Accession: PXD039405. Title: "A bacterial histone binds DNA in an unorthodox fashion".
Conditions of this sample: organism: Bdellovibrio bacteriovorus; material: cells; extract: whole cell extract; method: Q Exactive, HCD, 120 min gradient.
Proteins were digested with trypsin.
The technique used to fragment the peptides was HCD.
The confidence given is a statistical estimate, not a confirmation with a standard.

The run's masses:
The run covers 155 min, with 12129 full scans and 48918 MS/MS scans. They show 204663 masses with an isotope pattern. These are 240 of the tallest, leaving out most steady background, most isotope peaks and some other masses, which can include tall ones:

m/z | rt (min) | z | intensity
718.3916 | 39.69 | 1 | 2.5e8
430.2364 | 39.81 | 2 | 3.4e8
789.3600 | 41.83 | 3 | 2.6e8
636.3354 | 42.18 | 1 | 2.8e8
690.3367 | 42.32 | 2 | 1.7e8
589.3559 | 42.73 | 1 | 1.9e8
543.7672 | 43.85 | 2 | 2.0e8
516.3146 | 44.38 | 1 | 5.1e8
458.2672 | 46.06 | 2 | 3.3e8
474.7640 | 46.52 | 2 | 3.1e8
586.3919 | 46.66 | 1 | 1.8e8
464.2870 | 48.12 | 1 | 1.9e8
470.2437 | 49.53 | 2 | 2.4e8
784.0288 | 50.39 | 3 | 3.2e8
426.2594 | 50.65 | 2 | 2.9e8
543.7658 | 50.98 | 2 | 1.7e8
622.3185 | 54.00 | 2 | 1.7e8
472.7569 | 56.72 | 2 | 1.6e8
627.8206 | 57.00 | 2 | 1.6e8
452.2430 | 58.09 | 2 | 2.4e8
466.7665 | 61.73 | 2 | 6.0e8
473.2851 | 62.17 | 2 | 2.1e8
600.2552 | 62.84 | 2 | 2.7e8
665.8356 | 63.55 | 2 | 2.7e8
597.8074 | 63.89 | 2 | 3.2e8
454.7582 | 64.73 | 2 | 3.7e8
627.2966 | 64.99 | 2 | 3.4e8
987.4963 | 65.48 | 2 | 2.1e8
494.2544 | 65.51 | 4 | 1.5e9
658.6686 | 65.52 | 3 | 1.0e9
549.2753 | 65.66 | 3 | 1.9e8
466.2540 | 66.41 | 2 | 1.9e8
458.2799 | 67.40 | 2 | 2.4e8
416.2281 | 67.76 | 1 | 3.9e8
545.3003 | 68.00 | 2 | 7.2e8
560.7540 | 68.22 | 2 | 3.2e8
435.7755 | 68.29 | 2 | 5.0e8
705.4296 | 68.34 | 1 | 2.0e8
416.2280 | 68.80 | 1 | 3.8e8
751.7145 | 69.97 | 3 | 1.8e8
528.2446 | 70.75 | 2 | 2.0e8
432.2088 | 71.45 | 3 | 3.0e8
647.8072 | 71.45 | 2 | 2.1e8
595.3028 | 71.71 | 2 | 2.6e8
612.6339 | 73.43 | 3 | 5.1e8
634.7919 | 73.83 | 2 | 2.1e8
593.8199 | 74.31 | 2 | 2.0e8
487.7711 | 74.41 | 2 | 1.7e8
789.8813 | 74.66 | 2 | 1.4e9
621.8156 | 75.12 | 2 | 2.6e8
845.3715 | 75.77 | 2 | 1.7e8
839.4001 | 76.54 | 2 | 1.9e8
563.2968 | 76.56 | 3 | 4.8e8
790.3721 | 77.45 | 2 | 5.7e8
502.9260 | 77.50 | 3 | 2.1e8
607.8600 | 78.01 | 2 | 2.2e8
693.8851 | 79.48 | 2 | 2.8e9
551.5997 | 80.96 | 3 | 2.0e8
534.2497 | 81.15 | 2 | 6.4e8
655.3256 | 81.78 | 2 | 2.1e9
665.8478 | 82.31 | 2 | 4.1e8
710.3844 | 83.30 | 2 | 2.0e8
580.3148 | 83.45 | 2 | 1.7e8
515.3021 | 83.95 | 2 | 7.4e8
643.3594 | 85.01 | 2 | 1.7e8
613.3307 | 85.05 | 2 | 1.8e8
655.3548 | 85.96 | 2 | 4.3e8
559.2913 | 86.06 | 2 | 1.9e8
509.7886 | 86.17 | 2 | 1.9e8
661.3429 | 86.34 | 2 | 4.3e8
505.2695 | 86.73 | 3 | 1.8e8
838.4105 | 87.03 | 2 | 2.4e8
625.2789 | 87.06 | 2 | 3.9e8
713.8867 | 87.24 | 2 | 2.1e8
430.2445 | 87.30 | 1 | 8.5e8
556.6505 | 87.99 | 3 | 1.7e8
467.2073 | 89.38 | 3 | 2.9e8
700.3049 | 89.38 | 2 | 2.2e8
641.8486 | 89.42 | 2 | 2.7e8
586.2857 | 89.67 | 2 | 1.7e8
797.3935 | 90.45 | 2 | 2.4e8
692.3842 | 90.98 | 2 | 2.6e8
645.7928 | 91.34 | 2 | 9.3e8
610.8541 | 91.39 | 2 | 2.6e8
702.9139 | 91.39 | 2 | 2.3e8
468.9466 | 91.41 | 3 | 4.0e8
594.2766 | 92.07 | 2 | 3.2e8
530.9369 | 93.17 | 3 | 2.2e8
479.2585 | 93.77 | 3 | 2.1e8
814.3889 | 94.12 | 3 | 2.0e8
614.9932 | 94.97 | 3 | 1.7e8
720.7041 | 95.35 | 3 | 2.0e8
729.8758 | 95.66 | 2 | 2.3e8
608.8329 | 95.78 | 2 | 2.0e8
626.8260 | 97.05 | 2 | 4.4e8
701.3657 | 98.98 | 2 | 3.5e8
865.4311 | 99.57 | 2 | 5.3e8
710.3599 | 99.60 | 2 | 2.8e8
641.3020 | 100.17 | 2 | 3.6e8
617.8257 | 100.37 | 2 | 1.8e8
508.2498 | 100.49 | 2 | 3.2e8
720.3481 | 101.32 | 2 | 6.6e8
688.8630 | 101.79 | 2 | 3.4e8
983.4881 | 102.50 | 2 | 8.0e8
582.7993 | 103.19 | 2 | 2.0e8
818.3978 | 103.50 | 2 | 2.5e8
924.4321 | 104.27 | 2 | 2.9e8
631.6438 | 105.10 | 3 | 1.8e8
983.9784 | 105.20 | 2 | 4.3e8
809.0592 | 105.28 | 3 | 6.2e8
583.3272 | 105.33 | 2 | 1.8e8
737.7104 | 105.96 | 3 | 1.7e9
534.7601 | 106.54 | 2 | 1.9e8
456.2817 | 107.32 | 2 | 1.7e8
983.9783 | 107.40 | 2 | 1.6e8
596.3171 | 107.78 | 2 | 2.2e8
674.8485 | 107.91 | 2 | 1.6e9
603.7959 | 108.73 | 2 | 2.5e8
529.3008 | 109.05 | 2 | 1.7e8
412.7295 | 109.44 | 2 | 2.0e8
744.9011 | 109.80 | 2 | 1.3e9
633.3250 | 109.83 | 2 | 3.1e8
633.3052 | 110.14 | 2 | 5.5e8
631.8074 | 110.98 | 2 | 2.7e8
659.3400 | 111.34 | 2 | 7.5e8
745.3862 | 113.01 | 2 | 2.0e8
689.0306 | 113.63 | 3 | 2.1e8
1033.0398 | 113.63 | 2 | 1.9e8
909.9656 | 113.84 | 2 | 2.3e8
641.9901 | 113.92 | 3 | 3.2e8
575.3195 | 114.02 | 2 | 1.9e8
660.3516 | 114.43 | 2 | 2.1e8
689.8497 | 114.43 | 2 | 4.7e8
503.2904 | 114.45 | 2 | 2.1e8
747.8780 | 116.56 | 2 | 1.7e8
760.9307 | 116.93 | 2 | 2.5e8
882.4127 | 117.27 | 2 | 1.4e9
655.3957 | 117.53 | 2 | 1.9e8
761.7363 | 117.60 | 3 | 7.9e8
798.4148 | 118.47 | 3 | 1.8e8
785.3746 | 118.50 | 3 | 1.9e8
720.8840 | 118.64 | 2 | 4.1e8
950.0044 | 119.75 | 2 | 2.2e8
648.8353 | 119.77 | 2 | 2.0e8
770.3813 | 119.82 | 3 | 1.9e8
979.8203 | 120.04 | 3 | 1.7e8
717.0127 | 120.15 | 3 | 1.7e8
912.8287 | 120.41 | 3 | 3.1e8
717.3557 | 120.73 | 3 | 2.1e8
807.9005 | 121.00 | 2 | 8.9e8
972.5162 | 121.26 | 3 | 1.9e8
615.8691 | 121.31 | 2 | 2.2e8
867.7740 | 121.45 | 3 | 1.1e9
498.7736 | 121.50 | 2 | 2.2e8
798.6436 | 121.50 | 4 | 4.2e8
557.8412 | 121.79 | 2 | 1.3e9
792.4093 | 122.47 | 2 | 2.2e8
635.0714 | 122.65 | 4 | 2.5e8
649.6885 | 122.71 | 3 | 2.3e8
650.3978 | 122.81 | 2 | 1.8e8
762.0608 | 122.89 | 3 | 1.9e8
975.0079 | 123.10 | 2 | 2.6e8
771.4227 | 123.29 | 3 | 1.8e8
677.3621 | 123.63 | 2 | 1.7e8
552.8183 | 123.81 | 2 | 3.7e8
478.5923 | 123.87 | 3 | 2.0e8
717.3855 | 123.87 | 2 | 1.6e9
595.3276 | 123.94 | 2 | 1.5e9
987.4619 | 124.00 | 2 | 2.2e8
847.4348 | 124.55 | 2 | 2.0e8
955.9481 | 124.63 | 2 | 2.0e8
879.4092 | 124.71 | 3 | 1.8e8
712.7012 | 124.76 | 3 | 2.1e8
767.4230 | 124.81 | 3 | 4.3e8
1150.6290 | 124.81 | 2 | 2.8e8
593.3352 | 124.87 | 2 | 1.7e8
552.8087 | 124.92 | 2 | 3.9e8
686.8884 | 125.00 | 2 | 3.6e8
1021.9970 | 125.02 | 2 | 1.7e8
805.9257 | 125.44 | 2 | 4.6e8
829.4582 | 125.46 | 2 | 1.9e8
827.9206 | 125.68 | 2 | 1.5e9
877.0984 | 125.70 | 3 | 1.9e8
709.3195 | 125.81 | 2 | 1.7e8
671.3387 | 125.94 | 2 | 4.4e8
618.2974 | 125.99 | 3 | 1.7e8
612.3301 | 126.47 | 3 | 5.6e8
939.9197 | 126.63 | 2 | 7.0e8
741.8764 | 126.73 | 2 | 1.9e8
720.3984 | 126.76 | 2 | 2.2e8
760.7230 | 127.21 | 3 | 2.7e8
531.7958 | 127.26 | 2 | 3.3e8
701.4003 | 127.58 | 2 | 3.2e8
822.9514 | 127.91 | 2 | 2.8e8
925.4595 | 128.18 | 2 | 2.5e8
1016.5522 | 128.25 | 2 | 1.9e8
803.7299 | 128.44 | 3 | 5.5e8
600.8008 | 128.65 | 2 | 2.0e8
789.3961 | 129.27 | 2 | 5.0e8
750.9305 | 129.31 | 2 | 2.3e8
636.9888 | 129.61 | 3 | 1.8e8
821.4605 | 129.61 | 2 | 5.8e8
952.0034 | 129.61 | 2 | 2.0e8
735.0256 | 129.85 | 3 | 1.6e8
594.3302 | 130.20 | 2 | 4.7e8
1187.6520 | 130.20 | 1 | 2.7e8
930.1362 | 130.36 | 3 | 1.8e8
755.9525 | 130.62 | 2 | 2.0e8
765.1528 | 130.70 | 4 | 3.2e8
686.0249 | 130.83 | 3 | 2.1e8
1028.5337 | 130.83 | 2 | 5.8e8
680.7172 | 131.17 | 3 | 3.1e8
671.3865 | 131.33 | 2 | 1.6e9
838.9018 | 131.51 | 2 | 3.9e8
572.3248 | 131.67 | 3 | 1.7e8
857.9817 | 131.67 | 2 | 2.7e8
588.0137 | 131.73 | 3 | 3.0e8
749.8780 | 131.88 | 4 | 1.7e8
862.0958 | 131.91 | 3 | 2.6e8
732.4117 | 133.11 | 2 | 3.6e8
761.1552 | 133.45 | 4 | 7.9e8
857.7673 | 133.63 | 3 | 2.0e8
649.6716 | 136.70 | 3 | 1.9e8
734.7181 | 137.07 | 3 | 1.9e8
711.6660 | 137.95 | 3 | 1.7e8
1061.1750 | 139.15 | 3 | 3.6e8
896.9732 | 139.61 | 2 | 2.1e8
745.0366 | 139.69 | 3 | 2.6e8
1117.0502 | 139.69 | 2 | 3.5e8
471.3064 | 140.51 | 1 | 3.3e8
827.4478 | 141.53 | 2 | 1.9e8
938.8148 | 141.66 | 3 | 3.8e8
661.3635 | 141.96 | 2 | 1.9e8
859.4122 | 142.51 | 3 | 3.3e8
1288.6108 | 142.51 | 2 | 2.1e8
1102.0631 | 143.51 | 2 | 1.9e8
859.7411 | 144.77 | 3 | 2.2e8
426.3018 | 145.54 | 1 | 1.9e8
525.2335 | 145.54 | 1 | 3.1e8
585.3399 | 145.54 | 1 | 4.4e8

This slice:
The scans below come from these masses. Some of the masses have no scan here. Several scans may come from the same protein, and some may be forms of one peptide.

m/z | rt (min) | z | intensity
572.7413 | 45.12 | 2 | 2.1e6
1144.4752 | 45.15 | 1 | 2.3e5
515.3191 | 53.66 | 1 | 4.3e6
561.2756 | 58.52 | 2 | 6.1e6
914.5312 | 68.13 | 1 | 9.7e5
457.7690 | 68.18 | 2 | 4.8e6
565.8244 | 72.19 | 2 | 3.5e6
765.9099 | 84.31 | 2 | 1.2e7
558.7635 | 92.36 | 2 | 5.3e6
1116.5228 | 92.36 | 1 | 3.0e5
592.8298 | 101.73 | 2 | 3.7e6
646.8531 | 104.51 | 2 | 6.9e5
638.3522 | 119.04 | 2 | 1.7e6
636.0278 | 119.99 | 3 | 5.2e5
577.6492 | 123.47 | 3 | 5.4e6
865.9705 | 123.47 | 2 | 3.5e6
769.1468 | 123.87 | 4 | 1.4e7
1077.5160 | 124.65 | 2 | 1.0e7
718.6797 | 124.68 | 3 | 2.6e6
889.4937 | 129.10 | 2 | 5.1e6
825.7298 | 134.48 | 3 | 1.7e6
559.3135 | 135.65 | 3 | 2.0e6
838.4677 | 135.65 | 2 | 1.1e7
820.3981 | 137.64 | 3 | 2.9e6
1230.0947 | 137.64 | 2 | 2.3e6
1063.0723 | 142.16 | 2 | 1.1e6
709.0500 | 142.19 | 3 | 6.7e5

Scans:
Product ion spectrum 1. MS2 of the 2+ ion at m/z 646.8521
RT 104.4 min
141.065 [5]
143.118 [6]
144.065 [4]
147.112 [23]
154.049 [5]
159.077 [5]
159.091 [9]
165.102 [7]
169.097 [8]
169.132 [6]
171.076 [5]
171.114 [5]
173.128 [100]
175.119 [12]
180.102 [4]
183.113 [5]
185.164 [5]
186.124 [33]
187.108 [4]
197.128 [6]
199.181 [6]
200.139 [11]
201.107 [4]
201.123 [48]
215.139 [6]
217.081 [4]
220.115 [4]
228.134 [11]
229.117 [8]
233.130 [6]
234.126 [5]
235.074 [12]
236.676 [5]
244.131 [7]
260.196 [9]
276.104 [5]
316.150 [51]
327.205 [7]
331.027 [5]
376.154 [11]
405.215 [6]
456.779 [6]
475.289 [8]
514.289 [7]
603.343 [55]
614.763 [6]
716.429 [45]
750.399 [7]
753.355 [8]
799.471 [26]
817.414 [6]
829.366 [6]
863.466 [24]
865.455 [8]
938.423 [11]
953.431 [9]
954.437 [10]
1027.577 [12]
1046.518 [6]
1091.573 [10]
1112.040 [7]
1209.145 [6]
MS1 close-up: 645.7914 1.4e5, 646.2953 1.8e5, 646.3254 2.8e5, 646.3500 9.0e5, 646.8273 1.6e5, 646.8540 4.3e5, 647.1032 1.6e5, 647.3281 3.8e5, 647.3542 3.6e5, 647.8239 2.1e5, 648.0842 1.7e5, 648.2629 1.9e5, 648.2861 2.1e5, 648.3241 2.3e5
Call: SLDLM(ox)LGATNLK as its M+1 isotope
Estimated confidence: 0.99
Peak assignments:
- 173.128: a_2
- 603.343: y_6
- 316.150: b_3
- 201.123: b_2
- 716.429: y_7
- 799.471: y_8-CH4SO
- 863.466: y_8
- 147.112: y_1
- 1027.577: y_10-CH4SO
- 228.134: int NL
- 376.154: int DLM(ox)
- 200.139: int NL-CO
- 1091.573: y_10
- 260.196: y_2
- 229.117: int LD
- 475.289: y_4
- 817.414: b_8
- 143.118: int LG-CO
- 171.114: int LG
- 183.113: b_2-H2O

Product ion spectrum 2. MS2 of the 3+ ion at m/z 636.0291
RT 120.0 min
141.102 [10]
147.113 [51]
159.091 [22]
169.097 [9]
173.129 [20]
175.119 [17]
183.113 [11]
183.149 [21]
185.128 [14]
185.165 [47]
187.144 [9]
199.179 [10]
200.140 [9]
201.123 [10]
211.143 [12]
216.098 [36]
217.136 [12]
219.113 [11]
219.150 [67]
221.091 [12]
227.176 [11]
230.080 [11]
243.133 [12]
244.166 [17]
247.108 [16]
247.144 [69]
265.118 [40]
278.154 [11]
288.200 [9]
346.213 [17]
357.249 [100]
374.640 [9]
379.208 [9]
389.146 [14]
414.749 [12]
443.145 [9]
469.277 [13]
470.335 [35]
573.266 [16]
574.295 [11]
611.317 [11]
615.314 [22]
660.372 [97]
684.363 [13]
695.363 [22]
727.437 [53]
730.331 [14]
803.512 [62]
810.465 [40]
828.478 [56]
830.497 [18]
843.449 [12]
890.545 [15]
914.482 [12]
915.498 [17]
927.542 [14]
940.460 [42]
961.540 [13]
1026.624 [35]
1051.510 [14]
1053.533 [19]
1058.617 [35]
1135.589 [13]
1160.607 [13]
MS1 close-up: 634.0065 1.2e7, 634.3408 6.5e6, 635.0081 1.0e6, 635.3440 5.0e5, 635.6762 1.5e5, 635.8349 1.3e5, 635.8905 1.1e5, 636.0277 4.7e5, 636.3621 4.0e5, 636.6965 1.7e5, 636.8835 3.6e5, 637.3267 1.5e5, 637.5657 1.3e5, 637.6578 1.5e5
Call: KVAFVDPASTSGYLLPLK
Estimated confidence: 0.99
Peak assignments:
- 357.249: y_3
- 660.372: b_6
- 803.512: y_7
- 828.478: b_8
- 147.113: y_1
- 810.465: b_8-H2O
- 470.335: y_4
- 915.498: b_9
- 890.545: y_8
- 1160.607: b_12
- 211.143: b_2-NH3
- 141.102: b_3-H2O^2
- 379.208: b_7^2

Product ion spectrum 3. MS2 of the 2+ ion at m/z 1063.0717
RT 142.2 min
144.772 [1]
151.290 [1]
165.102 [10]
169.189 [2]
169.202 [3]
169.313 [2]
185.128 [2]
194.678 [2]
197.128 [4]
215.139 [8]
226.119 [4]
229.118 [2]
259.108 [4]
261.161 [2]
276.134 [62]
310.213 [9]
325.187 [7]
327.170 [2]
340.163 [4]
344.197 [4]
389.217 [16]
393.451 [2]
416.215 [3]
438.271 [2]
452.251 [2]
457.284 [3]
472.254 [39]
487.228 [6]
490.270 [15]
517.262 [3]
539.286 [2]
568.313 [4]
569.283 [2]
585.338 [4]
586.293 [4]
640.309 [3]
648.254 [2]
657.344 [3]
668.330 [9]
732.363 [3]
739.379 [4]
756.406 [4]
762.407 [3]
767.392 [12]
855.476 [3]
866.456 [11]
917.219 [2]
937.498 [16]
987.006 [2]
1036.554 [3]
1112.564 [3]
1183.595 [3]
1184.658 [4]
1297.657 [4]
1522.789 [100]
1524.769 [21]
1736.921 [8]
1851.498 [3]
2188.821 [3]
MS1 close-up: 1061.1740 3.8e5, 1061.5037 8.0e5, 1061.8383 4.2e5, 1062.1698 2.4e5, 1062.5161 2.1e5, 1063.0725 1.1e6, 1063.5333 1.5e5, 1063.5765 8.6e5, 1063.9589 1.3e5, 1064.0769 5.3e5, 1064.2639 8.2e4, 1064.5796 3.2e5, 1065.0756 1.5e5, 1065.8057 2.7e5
Call: FQITIPQNFVAVVESFGTK
Estimated confidence: 0.99
Peak assignments:
- 1522.789: y_14
- 276.134: b_2
- 472.254: b_4-H2O
- 937.498: y_9
- 389.217: b_3
- 490.270: b_4
- 767.392: y_7
- 866.456: y_8
- 668.330: y_6
- 215.139: int IT
- 1736.921: y_16
- 487.228: int PQNF
- 585.338: b_5-H2O
- 340.163: int PQN
- 1297.657: y_12
- 259.108: b_2-NH3
- 226.119: int PQ
- 197.128: int IT-H2O
- 1036.554: y_10
- 539.286: y_5
- 452.251: y_4
- 229.118: int VE

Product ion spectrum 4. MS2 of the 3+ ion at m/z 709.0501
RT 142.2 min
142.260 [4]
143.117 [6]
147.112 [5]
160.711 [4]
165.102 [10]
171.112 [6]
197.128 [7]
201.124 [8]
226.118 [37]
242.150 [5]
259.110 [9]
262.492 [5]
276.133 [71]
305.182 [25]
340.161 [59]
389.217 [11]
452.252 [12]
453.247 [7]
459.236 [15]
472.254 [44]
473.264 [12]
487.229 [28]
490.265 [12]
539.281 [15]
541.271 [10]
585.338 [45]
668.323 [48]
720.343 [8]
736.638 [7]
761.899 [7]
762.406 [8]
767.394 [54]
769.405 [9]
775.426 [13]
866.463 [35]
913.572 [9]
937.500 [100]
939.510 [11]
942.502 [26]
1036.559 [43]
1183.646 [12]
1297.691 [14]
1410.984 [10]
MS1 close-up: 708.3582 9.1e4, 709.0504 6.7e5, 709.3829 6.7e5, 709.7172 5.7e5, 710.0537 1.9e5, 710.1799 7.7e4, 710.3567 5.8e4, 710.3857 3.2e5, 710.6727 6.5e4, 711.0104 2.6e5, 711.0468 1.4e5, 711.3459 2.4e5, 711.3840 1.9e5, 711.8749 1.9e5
Same neutral mass as scan 3, in a different charge state and at about the same time. Recurring here: scan 3's b_4, y_4, y_5, y_6, y_7, y_8, y_9 and y_10.
Call: FQITIPQNFVAVVESFGTK
Estimated confidence: 0.99
Peak assignments:
- 937.500: y_9
- 276.133: b_2
- 340.161: int PQN
- 767.394: y_7
- 668.323: y_6
- 585.338: b_5-H2O
- 472.254: b_4-H2O
- 1036.559: y_10
- 226.118: int PQ
- 866.463: y_8
- 487.229: int PQNF
- 942.502: b_8
- 305.182: y_3
- 539.281: y_5
- 1297.691: y_12
- 452.252: y_4
- 490.265: b_4
- 1183.646: y_11
- 389.217: b_3
- 259.110: b_2-NH3
- 762.406: y_14^2+i
- 761.899: y_14^2
- 453.247: int IPQN
- 143.117: int VA-CO
- 171.112: int VA
- 242.150: int QI
- 147.112: y_1

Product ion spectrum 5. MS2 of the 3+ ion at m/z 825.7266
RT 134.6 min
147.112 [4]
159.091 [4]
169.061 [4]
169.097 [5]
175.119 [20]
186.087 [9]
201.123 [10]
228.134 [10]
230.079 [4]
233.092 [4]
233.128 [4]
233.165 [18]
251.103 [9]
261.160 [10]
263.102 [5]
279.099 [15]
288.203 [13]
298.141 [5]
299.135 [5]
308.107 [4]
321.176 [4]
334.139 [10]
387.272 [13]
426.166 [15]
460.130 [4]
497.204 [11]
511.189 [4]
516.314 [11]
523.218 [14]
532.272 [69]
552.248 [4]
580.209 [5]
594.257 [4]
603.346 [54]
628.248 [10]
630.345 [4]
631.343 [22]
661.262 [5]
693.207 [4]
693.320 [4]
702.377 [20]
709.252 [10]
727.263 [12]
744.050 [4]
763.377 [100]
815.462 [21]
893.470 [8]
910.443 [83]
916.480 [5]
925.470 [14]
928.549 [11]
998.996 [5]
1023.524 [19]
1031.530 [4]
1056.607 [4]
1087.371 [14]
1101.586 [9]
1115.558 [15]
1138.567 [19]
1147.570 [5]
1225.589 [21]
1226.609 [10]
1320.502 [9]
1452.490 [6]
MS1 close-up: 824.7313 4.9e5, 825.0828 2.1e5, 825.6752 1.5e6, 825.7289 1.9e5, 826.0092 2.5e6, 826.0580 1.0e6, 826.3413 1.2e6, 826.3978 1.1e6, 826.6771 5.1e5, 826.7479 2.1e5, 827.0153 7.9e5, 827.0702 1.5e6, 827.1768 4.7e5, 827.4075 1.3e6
Call: TM(ox)DFSEPYFDAVQLIAVPNSSK
Estimated confidence: 0.99
Peak assignments:
- 532.272: y_5
- 631.343: y_6
- 815.462: y_8
- 702.377: y_7
- 426.166: int YFD
- 523.218: int PYFD
- 727.263: b_6
- 497.204: int YFDA
- 928.549: y_9
- 709.252: b_6-H2O
- 334.139: int FDA
- 1320.502: b_11
- 580.209: b_5-H2O
- 299.135: int PNS
- 1056.607: y_10
- 594.257: int PYFDA
- 321.176: y_3
- 147.112: y_1
- 511.189: b_4
- 693.320: int PYFDAV

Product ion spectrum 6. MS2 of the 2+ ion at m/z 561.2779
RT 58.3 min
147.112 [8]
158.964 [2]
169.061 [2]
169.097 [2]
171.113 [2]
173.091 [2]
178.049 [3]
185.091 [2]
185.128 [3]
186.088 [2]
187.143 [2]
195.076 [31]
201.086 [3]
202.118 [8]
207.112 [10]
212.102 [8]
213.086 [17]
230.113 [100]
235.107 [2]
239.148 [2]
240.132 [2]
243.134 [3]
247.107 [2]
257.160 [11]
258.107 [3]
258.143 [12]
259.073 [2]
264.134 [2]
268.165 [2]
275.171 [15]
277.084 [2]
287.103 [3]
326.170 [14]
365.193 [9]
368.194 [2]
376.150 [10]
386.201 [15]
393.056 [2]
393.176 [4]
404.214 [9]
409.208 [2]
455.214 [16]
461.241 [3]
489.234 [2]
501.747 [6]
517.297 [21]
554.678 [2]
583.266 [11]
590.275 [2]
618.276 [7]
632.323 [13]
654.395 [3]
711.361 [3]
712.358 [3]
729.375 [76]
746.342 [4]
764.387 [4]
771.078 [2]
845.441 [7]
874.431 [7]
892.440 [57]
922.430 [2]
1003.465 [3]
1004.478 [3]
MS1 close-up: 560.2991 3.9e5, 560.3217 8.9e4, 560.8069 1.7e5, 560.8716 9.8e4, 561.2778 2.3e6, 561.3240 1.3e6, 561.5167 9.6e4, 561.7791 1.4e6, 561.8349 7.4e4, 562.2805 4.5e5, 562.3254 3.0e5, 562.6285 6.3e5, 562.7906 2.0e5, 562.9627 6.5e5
Call: TQYPDIEQK
Estimated confidence: 0.99
Peak assignments:
- 230.113: b_2
- 729.375: y_6
- 892.440: y_7
- 517.297: y_4
- 213.086: b_2-NH3
- 455.214: int PDIE
- 275.171: y_2
- 386.201: y_3-H2O
- 326.170: int PDI
- 632.323: y_5
- 258.143: y_2-NH3
- 257.160: y_2-H2O
- 376.150: b_3-NH3
- 404.214: y_3
- 365.193: y_6^2
- 147.112: y_1
- 202.118: a_2
- 212.102: b_2-H2O
- 874.431: y_7-H2O
- 501.747: y_8-H2O^2
- 393.176: b_3
- 711.361: y_6-H2O
- 258.107: int EQ
- 243.134: int IE
- 1003.465: y_8-NH3
- 489.234: int YPDI

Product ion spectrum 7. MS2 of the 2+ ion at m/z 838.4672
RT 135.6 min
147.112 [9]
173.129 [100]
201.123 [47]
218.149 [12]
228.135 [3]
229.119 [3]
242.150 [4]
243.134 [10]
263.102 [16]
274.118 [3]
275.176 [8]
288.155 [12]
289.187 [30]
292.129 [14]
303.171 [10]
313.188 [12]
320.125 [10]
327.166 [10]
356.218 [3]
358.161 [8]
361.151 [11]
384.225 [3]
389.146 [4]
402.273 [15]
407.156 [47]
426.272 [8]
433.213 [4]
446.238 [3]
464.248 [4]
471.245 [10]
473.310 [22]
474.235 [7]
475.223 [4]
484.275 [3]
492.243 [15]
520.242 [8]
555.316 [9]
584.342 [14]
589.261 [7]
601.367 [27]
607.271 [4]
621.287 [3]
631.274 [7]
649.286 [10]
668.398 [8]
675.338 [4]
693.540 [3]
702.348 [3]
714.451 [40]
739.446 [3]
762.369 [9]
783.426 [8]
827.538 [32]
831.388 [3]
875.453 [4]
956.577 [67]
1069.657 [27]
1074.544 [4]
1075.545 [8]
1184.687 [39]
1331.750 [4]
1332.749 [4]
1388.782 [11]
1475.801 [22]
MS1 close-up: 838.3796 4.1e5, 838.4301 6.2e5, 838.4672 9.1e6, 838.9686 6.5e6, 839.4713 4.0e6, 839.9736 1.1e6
Call: SISGFDIEIIQAIAAK
Estimated confidence: 0.99
Peak assignments:
- 173.129: a_2
- 956.577: y_9
- 201.123: b_2
- 407.156: int SGFD
- 714.451: y_7
- 1184.687: y_11
- 827.538: y_8
- 289.187: y_3
- 1069.657: y_10
- 601.367: y_6
- 473.310: y_5
- 1475.801: y_14
- 263.102: int FD
- 402.273: y_4
- 492.243: b_5
- 292.129: int SGF
- 584.342: y_6-NH3
- 313.188: int IQA
- 288.155: b_3
- 218.149: y_2
- 1388.782: y_13
- 327.166: b_4-H2O
- 471.245: int DIEI
- 320.125: int GFD
- 243.134: int IE
- 147.112: y_1
- 358.161: int DIE
- 426.272: int IIQA
- 589.261: b_6-H2O
- 474.235: b_5-H2O
- 607.271: b_6
- 464.248: a_5
- 1332.749: y_12+i
- 242.150: int IQ
- 1331.750: y_12
- 384.225: int QAIA
- 484.275: int EIIQ
- 831.388: b_8-H2O
- 229.119: int DI
- 356.218: int IEI
- 702.348: b_7-H2O
- 274.118: int SGF-H2O

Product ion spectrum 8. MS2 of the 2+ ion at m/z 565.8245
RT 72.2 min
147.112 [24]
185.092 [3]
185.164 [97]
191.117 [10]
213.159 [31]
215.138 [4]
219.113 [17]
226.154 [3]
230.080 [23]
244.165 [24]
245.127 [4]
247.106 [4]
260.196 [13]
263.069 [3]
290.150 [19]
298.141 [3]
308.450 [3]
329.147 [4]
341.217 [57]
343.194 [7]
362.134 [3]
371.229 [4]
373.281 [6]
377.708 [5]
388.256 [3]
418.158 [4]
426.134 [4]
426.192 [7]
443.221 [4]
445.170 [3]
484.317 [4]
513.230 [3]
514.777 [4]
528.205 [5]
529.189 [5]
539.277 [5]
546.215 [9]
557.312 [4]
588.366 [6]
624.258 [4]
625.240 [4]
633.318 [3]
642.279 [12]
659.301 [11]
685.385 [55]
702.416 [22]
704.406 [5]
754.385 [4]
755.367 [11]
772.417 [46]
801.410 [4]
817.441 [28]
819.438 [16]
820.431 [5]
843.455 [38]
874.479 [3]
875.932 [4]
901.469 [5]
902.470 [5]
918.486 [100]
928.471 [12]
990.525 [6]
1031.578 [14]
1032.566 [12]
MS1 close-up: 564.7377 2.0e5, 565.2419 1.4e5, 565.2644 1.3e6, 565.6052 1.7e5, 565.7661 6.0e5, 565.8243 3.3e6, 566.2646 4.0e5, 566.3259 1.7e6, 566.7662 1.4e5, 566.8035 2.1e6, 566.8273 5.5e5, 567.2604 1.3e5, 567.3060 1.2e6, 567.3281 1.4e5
Call: VLTDNSQILK
Estimated confidence: 0.99
Peak assignments:
- 918.486: y_8
- 185.164: a_2
- 685.385: y_6-NH3
- 213.159: b_2
- 817.441: y_7
- 147.112: y_1
- 702.416: y_6
- 1031.578: y_9
- 260.196: y_2
- 343.194: y_6-NH3^2
- 373.281: y_3
- 588.366: y_5
- 902.470: y_8-NH3+i
- 901.469: y_8-NH3
- 215.138: int LT
- 484.317: y_4-NH3
- 557.312: precursor-NH3^2
- 418.158: int TDNS
- 445.170: int DNSQ
Looks chimeric with: AAFASPAEQLK (2+), giving b_3 290.150, y_3 388.256, y_7 772.417, y_8 843.455, y_9 990.525

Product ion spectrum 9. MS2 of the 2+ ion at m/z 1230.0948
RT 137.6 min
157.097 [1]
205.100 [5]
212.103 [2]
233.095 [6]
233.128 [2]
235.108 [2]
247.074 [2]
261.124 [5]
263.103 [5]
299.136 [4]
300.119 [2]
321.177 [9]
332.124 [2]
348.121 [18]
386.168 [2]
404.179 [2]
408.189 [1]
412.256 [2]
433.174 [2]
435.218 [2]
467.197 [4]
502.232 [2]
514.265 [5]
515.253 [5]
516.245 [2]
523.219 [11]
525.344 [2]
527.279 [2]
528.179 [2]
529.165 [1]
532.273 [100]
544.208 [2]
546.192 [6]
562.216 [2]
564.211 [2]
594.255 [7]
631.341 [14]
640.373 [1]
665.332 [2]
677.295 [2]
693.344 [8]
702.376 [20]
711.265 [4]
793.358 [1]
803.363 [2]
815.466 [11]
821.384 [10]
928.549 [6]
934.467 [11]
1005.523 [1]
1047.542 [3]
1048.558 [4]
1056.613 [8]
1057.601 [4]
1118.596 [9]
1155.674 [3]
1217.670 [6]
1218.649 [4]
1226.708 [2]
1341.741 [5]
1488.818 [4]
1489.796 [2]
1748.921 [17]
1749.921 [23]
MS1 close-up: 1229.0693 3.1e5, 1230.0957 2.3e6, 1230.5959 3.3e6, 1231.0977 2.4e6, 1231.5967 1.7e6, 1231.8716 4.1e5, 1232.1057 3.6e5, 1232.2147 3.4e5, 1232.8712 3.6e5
Against scan 5, the neutral mass is about 15.98 Da lighter. Recurring here: scan 5's y_3, y_5, y_6, y_7, y_8, y_9 and y_10. Moved by the same mass: scan 5's b_6 to 711.265.
Call: TMDFSEPYFDAVQLIAVPNSSK
Estimated confidence: 0.99
Peak assignments:
- 532.273: y_5
- 1749.921: y_16+i
- 702.376: y_7
- 348.121: b_3
- 1748.921: y_16
- 631.341: y_6
- 815.466: y_8
- 523.219: int PYFD
- 321.177: y_3
- 1056.613: y_10
- 594.255: int PYFDA
- 928.549: y_9
- 233.095: b_2
- 1341.741: y_13
- 205.100: a_2
- 514.265: y_5-H2O
- 515.253: y_5-NH3
- 261.124: int PY
- 263.103: int DF
- 1488.818: y_14
- 299.136: int PNS
- 711.265: b_6
- 1155.674: y_11
- 1047.542: y_19-H2O^2
- 386.168: int PNSS
- 233.128: int PY-CO
- 247.074: int MD
- 235.108: int FS
- 564.211: b_5-H2O
- 435.218: y_4
- 212.103: int PN
- 1226.708: y_12
- 412.256: int AVQL
- 408.189: int PYF

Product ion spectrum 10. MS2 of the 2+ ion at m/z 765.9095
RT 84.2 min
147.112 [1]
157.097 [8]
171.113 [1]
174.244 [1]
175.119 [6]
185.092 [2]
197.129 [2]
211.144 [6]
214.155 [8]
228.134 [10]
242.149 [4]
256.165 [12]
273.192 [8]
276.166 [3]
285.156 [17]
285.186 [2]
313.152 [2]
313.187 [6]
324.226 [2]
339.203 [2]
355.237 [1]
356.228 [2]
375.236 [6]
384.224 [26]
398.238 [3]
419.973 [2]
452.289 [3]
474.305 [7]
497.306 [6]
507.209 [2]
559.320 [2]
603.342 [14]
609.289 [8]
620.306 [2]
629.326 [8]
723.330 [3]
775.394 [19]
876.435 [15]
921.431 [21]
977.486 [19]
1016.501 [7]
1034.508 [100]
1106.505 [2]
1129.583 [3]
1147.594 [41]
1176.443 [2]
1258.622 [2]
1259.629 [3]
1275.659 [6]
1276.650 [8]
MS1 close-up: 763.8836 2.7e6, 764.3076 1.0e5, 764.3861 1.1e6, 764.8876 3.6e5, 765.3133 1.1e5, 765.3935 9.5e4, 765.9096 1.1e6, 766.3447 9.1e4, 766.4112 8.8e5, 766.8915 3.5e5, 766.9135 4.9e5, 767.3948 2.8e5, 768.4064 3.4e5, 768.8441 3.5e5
Call: VGVQIGTTGDEVVTR
Estimated confidence: 0.99
Peak assignments:
- 1034.508: y_10
- 1147.594: y_11
- 384.224: b_4
- 775.394: y_7
- 977.486: y_9
- 285.156: int GVQ
- 876.435: y_8
- 603.342: y_5
- 256.165: b_3
- 228.134: int VQ
- 214.155: int QI-CO
- 629.326: y_12-H2O^2
- 157.097: b_2
- 1016.501: y_10-H2O
- 474.305: y_4
- 175.119: y_1
- 375.236: y_3
- 1275.659: y_12
- 497.306: b_5
- 242.149: int QI
- 276.166: y_2
- 398.238: int GVQI
- 1129.583: y_11-H2O
- 1259.629: y_12-NH3+i
- 1258.622: y_12-NH3
- 356.228: a_4
- 171.113: int IG

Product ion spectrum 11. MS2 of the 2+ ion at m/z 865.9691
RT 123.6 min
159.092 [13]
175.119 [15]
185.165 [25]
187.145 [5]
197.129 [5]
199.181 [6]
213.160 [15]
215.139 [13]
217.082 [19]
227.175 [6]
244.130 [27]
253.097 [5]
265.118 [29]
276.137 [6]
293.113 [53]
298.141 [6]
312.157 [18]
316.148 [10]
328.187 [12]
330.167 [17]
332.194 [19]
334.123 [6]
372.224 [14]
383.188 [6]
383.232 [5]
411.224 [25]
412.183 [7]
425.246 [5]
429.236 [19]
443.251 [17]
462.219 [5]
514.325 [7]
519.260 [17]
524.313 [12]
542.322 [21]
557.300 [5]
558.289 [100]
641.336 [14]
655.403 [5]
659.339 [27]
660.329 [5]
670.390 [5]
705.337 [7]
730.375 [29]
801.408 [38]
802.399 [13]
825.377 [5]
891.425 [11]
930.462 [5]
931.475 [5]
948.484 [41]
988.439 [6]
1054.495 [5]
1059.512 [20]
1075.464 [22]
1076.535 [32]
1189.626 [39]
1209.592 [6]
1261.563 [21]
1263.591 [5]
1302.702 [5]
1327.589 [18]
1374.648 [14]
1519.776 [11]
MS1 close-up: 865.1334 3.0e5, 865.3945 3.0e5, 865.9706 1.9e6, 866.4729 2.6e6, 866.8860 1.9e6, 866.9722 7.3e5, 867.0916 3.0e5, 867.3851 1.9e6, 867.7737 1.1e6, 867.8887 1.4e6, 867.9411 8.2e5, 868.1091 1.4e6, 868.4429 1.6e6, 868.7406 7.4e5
Call: IVDTLLQFAATPEGQK
Estimated confidence: 0.99
Peak assignments:
- 558.289: y_5
- 948.484: y_9
- 1189.626: y_11
- 801.408: y_8
- 1076.535: y_10
- 730.375: y_7
- 659.339: y_6
- 244.130: int AAT
- 185.165: a_2
- 411.224: b_4-H2O
- 542.322: b_5
- 1059.512: y_10-NH3
- 429.236: b_4
- 332.194: y_3
- 217.082: int DT
- 312.157: int DTL-H2O
- 443.251: int DTLL
- 330.167: int DTL
- 213.160: b_2
- 641.336: y_6-H2O
- 215.139: int TL
- 524.313: b_5-H2O
- 328.187: b_3
- 412.183: int PEGQ
- 514.325: a_5
- 227.175: int LL
- 199.181: int LL-CO
- 276.137: int QF
- 655.403: b_6
- 187.145: int TL-CO
- 1302.702: y_12
- 930.462: y_9-H2O
- 197.129: int TL-H2O

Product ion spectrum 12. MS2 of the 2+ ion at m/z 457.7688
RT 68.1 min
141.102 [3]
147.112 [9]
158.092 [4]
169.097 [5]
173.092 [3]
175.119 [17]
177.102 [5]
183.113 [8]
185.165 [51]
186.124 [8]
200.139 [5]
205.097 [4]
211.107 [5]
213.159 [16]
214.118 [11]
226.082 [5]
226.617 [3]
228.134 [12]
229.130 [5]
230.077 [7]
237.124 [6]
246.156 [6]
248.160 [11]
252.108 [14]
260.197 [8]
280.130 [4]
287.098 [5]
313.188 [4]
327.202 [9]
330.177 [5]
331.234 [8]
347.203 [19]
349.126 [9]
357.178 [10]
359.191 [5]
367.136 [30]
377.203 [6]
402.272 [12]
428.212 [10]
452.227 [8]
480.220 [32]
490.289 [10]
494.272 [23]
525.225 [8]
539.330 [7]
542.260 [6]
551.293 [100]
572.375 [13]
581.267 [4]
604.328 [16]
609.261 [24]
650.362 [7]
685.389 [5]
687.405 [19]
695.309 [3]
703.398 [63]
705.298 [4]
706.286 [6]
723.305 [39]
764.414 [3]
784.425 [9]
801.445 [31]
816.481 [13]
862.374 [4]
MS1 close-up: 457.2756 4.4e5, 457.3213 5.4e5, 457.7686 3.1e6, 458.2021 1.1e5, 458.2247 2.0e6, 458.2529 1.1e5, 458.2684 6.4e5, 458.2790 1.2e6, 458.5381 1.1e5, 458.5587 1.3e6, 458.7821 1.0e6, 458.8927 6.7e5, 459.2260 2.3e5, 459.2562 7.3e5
Call: INDGLAAIK
Estimated confidence: 0.99
Peak assignments:
- 801.445: y_8
- 687.405: y_7
- 572.375: y_6
- 228.134: b_2
- 402.272: y_4
- 784.425: y_8-NH3
- 147.112: y_1
- 260.197: y_2
- 331.234: y_3
- 211.107: b_2-NH3
- 200.139: a_2
Looks chimeric with: HNDLENVGFTAR (3+), giving y_1 175.119, y_2 246.156, b_2 252.108, y_3 347.203, b_3 367.136, b_4 480.220, y_4 494.272, y_5 551.293, b_5 609.261, y_6 650.362, b_6 723.305

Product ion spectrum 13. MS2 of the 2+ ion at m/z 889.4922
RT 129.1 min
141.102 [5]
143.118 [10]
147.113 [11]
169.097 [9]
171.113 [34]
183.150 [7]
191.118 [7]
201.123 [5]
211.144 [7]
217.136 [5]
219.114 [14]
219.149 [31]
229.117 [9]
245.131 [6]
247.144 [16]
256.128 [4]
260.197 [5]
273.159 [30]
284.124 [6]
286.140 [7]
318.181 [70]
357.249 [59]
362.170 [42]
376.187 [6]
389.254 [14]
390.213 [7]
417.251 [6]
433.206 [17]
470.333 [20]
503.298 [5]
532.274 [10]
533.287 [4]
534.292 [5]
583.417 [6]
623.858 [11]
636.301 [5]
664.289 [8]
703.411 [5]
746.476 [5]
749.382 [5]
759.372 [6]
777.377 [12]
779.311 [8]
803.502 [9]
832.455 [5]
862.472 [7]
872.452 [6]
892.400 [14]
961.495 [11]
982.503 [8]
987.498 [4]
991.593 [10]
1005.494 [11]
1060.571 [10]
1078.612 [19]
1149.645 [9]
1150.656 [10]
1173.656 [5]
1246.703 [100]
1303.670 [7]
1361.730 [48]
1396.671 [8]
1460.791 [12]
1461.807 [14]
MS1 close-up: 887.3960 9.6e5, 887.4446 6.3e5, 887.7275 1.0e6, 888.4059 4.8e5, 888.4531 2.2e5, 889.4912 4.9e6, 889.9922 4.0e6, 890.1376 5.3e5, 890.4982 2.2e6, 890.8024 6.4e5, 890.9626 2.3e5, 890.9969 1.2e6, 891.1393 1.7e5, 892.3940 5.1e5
Relative to scan 2, this peptide measures about 128.10 Da lighter. Recurring here: that scan's y_1, y_3, y_4 and y_7. Moved by the same mass: scan 2's b_6 to 532.274 (b_5 here).
Call: VAFVDPASTSGYLLPLK
Estimated confidence: 0.99
Peak assignments:
- 1246.703: y_12
- 318.181: b_3
- 357.249: y_3
- 1361.730: y_13
- 362.170: int FVD
- 171.113: b_2
- 219.149: int FV-CO
- 470.333: y_4
- 1078.612: y_10
- 433.206: int AFVD
- 247.144: int FV
- 219.114: int AF
- 389.254: a_4
- 1461.807: y_14+i
- 1460.791: y_14
- 147.113: y_1
- 623.858: y_12^2
- 532.274: b_5
- 143.118: a_2
- 1150.656: y_11+i
- 1149.645: y_11
- 169.097: int PA
- 803.502: y_7
- 183.150: int LP-CO
- 191.118: int AF-CO
- 211.144: int LP
- 417.251: b_4
- 583.417: y_5
- 284.124: int DPA
- 260.197: y_2
- 141.102: int PA-CO
- 746.476: y_6
- 256.128: int PAS

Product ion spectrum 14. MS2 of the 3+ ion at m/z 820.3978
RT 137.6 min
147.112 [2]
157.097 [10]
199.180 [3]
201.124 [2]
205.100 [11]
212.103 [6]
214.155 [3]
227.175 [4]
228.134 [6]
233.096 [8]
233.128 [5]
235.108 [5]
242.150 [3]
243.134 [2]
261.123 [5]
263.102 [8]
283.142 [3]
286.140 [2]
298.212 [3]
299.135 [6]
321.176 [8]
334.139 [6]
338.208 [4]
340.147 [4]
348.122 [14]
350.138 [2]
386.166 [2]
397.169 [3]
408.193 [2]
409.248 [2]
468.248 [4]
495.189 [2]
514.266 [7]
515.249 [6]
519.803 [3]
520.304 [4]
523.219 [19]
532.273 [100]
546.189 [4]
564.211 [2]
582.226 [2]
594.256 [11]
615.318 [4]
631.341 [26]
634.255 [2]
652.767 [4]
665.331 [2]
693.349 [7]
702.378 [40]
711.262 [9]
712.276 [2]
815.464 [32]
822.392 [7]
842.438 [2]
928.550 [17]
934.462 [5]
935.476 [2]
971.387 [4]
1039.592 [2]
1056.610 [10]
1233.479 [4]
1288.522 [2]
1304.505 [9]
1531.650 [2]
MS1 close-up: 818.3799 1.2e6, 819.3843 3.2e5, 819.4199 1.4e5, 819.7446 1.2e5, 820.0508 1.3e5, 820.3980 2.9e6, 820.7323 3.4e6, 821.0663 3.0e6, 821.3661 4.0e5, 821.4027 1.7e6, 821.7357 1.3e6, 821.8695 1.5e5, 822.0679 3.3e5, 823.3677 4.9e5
Same neutral mass as scan 9, in a different charge state and at about the same time. Recurring here: that scan's b_6, y_3, y_5, y_6, y_7, y_8, y_9 and y_10.
Call: TMDFSEPYFDAVQLIAVPNSSK
Estimated confidence: 0.99
Peak assignments:
- 532.273: y_5
- 702.378: y_7
- 815.464: y_8
- 631.341: y_6
- 523.219: int PYFD
- 928.550: y_9
- 348.122: b_3
- 205.100: a_2
- 594.256: int PYFDA
- 1056.610: y_10
- 711.262: b_6
- 1304.505: b_11
- 233.096: b_2
- 321.176: y_3
- 263.102: int DF
- 514.266: y_5-H2O
- 334.139: int FDA
- 515.249: y_5-NH3
- 299.135: int PNS
- 228.134: int VQ
- 212.103: int PN
- 261.123: int PY
- 233.128: int PY-CO
- 235.108: int FS
- 971.387: b_8
- 520.304: y_10-H2O^2+i
- 1233.479: b_10
- 227.175: int LI
- 214.155: int QL-CO
- 519.803: y_10-H2O^2
- 298.212: int LIA
- 242.150: int QL
- 199.180: int LI-CO
- 564.211: b_5-H2O
- 147.112: y_1
- 1039.592: y_10-NH3
- 286.140: int DAV
- 582.226: b_5
- 408.193: int PYF
- 386.166: int PNSS
- 1531.650: b_13
- 495.189: b_4

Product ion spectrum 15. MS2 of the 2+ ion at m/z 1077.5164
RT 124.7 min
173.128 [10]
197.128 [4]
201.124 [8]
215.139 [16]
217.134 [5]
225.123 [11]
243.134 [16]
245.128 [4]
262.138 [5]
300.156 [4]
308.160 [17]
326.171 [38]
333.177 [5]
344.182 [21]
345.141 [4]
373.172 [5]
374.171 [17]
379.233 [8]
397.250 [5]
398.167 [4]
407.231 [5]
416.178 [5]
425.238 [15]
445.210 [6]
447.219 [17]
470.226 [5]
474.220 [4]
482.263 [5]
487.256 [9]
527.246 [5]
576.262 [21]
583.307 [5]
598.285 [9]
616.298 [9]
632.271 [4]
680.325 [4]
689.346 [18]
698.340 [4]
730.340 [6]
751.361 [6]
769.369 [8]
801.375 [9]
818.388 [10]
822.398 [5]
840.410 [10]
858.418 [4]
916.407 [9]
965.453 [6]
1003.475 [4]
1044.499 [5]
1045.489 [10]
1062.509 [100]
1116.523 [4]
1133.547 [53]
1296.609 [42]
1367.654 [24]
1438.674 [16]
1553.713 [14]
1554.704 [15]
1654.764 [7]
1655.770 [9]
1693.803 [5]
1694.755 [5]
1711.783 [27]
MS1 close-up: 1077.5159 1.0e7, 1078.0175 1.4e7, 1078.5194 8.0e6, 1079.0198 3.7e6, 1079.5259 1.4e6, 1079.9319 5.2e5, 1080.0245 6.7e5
Call: ELTVGTDAAYAPFEIENADK
Estimated confidence: 0.99
Peak assignments:
- 1062.509: y_9
- 1133.547: y_10
- 1296.609: y_11
- 326.171: b_3-H2O
- 1711.783: y_16
- 1367.654: y_12
- 576.262: y_5
- 344.182: b_3
- 689.346: y_6
- 374.171: int PFE
- 447.219: y_4
- 243.134: b_2
- 215.139: a_2
- 1438.674: y_13
- 1554.704: y_14+i
- 425.238: b_4-H2O
- 1553.713: y_14
- 225.123: b_2-H2O
- 818.388: y_7
- 840.410: b_9-H2O
- 173.128: int TV-CO
- 1045.489: y_9-NH3
- 1655.770: y_15+i
- 616.298: int PFEIE
- 487.256: int PFEI
- 769.369: b_8-H2O
- 201.124: int TV
- 1654.764: y_15
- 965.453: y_8
- 730.340: int PFEIEN
- 445.210: int APFE
- 262.138: y_2
- 583.307: b_6-H2O
- 1044.499: y_9-H2O
- 482.263: b_5-H2O
- 1694.755: y_16-NH3
- 333.177: y_3
- 373.172: int VGTD
- 217.134: int PF-CO
- 1116.523: y_10-NH3
- 698.340: b_7-H2O
- 345.141: int GTDA
- 245.128: int PF
- 858.418: b_9
- 1003.475: b_10-H2O

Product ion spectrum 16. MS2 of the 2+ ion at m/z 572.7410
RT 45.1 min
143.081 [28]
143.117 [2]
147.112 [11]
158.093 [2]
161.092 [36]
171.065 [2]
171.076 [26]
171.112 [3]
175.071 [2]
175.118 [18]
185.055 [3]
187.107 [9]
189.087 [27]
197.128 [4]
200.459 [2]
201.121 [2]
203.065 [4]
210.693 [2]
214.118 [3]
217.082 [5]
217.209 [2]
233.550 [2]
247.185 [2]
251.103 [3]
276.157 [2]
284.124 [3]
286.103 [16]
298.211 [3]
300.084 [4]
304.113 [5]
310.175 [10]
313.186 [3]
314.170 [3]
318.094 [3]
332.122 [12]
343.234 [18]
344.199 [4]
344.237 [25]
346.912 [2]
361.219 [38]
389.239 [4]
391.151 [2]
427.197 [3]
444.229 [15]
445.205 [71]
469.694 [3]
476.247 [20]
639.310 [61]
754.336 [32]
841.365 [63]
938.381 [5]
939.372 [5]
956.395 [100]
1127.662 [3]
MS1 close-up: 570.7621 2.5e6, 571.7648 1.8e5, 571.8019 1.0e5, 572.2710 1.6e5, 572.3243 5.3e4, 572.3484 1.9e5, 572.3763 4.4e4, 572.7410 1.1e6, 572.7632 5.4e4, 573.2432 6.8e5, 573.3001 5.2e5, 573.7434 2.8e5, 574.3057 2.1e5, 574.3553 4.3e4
Call: STDSDYDSVR
Estimated confidence: 0.99
Peak assignments:
- 956.395: y_8
- 841.365: y_7
- 639.310: y_5
- 361.219: y_3
- 161.092: a_2
- 754.336: y_6
- 189.087: b_2
- 171.076: b_2-H2O
- 476.247: y_4
- 175.118: y_1
- 286.103: b_3-H2O
- 187.107: int SV
- 939.372: y_8-NH3
- 304.113: b_3
- 938.381: y_8-H2O
- 217.082: int TD
- 300.084: int DSD-H2O
- 203.065: int DS
- 318.094: int DSD
- 185.055: int DS-H2O
- 469.694: y_8-H2O^2
- 391.151: b_4
- 158.093: y_1-NH3
- 175.071: int DS-CO

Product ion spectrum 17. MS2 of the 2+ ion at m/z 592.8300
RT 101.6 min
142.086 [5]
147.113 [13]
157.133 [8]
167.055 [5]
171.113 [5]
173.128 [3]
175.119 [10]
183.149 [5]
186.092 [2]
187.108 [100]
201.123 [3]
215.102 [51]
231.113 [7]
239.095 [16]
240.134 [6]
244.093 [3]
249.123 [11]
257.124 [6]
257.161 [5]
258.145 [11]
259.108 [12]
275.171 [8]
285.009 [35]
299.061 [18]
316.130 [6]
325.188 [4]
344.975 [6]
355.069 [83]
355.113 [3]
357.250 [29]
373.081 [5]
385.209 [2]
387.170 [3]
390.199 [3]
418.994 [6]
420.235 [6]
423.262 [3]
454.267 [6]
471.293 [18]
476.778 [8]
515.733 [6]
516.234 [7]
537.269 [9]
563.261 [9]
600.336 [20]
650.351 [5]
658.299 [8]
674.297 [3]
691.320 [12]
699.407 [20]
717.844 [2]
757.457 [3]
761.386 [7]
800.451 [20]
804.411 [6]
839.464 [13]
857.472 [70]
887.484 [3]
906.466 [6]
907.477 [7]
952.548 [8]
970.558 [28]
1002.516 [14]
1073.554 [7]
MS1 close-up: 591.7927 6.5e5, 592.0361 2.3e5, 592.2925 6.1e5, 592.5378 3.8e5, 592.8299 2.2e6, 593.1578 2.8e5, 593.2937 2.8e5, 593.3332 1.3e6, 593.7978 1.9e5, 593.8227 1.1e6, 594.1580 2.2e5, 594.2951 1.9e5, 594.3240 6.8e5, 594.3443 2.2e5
Call: DVLGTVENPIK
Estimated confidence: 0.99
Peak assignments:
- 187.108: a_2
- 857.472: y_8
- 215.102: b_2
- 357.250: y_3
- 970.558: y_9
- 699.407: y_6
- 600.336: y_5
- 800.451: y_7
- 471.293: y_4
- 147.113: y_1
- 839.464: y_8-H2O
- 258.145: int GTV
- 952.548: y_9-H2O
- 476.778: y_9-H2O^2
- 240.134: int GTV-H2O
- 420.235: y_8-H2O^2
- 454.267: y_4-NH3
- 171.113: int LG
- 325.188: int NPI
- 244.093: int EN
- 201.123: int TV
- 173.128: int TV-CO
- 385.209: b_4
Looks chimeric with: EFGAQLFDQK (2+), giving y_2 275.171, y_3 390.199, y_4 537.269, y_5 650.351, y_8 906.466

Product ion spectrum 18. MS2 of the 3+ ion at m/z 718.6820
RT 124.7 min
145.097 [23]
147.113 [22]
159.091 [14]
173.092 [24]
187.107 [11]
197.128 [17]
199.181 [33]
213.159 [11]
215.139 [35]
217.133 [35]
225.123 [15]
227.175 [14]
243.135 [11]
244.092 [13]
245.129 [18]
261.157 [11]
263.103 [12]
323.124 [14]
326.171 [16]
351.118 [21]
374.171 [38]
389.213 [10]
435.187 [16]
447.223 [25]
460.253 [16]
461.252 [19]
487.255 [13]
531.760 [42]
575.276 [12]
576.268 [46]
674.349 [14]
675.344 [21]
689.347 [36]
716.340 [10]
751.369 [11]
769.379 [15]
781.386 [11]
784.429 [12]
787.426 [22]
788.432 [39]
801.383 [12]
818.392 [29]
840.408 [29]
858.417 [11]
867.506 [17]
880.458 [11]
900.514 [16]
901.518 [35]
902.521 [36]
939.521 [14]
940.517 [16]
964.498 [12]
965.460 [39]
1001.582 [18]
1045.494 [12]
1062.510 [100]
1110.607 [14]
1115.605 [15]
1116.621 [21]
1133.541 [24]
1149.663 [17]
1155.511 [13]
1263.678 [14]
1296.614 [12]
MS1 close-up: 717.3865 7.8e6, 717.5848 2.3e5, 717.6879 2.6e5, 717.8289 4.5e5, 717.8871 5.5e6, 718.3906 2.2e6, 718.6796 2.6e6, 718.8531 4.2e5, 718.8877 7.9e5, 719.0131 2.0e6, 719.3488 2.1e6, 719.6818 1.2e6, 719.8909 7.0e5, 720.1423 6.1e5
The same neutral mass as scan 15, at another charge and at about the same time. Recurring here: that scan's y_4, y_5, y_6, y_7, y_8, y_9, y_10 and y_11.
Call: ELTVGTDAAYAPFEIENADK
Estimated confidence: 0.99
Peak assignments:
- 1062.510: y_9
- 576.268: y_5
- 531.760: y_9^2
- 965.460: y_8
- 374.171: int PFE
- 689.347: y_6
- 215.139: a_2
- 818.392: y_7
- 840.408: b_9-H2O
- 447.223: y_4
- 1133.541: y_10
- 147.113: y_1
- 326.171: b_3-H2O
- 769.379: b_8-H2O
- 225.123: b_2-H2O
- 487.255: int PFEI
- 1296.614: y_11
- 1045.494: y_9-NH3
- 243.135: b_2
- 858.417: b_9
- 716.340: b_7
Looks chimeric with: TAFDVILVDAGANK (2+), giving b_2 173.092, y_2 261.157, y_4 389.213, b_4 435.187, y_5 460.253, y_6 575.276, y_7 674.349, y_9 900.514

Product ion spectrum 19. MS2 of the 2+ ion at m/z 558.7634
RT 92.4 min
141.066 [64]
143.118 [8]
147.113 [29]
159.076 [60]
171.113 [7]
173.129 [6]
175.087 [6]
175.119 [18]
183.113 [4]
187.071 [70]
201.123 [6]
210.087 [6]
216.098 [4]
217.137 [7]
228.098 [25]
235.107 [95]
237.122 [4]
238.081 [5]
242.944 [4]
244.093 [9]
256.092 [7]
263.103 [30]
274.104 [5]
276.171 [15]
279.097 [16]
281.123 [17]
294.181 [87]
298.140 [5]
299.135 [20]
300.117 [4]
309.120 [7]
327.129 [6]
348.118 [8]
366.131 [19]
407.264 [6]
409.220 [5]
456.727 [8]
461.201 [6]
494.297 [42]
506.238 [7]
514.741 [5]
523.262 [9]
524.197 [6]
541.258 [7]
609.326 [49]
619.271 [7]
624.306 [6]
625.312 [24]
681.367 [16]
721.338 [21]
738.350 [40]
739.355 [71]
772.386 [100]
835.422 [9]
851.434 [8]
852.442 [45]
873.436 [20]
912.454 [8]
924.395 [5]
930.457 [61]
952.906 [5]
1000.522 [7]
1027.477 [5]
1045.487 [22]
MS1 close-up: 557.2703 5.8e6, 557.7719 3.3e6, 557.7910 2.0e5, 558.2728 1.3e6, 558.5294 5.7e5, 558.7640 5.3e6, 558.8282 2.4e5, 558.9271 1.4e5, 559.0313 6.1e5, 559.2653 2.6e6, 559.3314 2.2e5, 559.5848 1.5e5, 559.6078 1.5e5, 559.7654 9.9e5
Call: ADGTYDSIFK
Estimated confidence: 0.99
Peak assignments:
- 772.386: y_6
- 294.181: y_2
- 187.071: b_2
- 930.457: y_8
- 159.076: a_2
- 609.326: y_5
- 494.297: y_4
- 147.113: y_1
- 1045.487: y_9
- 873.436: y_7
- 366.131: int YDS
- 279.097: int YD
- 276.171: y_2-H2O
- 244.093: b_3
- 456.727: y_8-H2O^2
- 348.118: int YDS-H2O
- 912.454: y_8-H2O
- 256.092: int DGT-H2O
- 407.264: y_3
- 173.129: int SI-CO
- 327.129: b_4-H2O
- 201.123: int SI
- 1027.477: y_9-H2O
- 274.104: int DGT
- 216.098: a_3
- 183.113: int SI-H2O
Looks chimeric with: DFLNTNAYR (2+), giving y_1 175.119, b_2 263.103, y_3 409.220, y_4 523.262, y_5 624.306, y_6 738.350, y_7 851.434

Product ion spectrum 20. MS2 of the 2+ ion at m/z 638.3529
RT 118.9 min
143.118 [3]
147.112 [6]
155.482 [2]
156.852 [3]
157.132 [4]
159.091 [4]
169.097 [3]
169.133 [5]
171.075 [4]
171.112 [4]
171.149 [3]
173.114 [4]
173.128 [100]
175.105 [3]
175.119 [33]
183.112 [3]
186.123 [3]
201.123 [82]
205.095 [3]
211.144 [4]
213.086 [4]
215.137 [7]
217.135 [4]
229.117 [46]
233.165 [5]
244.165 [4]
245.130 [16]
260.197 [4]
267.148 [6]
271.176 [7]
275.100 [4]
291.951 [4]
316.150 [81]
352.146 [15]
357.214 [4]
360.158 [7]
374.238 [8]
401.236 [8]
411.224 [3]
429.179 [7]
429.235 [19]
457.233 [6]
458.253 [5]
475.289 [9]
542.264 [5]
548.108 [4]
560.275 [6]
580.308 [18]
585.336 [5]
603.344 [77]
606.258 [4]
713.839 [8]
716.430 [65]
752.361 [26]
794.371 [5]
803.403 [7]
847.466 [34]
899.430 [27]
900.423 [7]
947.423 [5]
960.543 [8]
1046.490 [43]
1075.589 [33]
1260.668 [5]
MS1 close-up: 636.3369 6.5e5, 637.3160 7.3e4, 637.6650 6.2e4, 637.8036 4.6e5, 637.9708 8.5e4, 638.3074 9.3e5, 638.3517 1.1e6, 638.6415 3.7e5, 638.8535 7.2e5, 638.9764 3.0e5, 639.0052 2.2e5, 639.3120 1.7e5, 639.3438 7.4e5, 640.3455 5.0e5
Call: SLDLMLGATNLK
Estimated confidence: 0.99
Peak assignments:
- 173.128: a_2
- 201.123: b_2
- 316.150: b_3
- 603.344: y_6
- 716.430: y_7
- 847.466: y_8
- 1075.589: y_10
- 429.235: b_4
- 245.130: int LM
- 475.289: y_4
- 960.543: y_9
- 374.238: y_3
- 401.236: a_4
- 360.158: int DLM
- 147.112: y_1
- 560.275: b_5
- 542.264: b_5-H2O
- 585.336: y_6-H2O
- 357.214: y_3-NH3
- 171.112: int LG
- 260.197: y_2
- 217.135: int LM-CO
- 411.224: b_4-H2O
- 183.112: b_2-H2O
- 143.118: int LG-CO
Looks chimeric with: VEFFGDYIER (2+), giving y_1 175.119, b_2 229.117, y_4 580.308, y_6 752.361, y_7 899.430, y_8 1046.490

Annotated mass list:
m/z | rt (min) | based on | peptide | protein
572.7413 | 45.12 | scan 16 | STDSDYDSVR | phnD
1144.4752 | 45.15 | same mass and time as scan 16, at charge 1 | STDSDYDSVR | phnD
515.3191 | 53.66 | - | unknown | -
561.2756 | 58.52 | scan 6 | TQYPDIEQK | phnD
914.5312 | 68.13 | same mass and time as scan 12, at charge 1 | INDGLAAIK | glnH
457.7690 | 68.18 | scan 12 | INDGLAAIK | glnH
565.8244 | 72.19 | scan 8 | VLTDNSQILK | phnD
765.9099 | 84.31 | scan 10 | VGVQIGTTGDEVVTR | glnH
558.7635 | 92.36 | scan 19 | ADGTYDSIFK | glnH
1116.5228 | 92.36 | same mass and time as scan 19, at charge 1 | ADGTYDSIFK | glnH
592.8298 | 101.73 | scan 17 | DVLGTVENPIK | phnD
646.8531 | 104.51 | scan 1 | SLDLM(ox)LGATNLK as its M+1 isotope | phnD
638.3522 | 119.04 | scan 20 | SLDLMLGATNLK | phnD
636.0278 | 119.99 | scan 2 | KVAFVDPASTSGYLLPLK | phnD
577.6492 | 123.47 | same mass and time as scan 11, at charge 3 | IVDTLLQFAATPEGQK | phnD
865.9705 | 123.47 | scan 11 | IVDTLLQFAATPEGQK | phnD
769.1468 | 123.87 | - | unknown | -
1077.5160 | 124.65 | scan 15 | ELTVGTDAAYAPFEIENADK | glnH
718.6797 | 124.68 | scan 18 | ELTVGTDAAYAPFEIENADK | glnH
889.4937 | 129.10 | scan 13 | VAFVDPASTSGYLLPLK | phnD
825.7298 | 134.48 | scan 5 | TM(ox)DFSEPYFDAVQLIAVPNSSK | glnH
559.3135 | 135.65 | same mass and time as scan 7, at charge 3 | SISGFDIEIIQAIAAK | glnH
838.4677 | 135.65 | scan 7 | SISGFDIEIIQAIAAK | glnH
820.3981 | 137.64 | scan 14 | TMDFSEPYFDAVQLIAVPNSSK | glnH
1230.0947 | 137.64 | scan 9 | TMDFSEPYFDAVQLIAVPNSSK | glnH
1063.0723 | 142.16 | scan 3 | FQITIPQNFVAVVESFGTK | phnD
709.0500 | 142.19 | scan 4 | FQITIPQNFVAVVESFGTK | phnD

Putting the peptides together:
- Scans 1, 2, 3, 4, 6, 8, 11, 13, 16, 17 and 20: 9 peptides of Phosphonates-binding protein (phnD, Q6MIP6). These scans cover residues 24-34, 45-54, 65-83, 140-157, 211-219, 248-275 and 277-286 of its 297 residues.
- Scans 5, 7, 9, 10, 12, 14, 15, 18 and 19: 6 peptides of Glutamine transport system substrate-binding protein (glnH, Q6MPM3). These scans cover residues 38-73, 113-134, 146-160 and 236-254 of its 262 residues.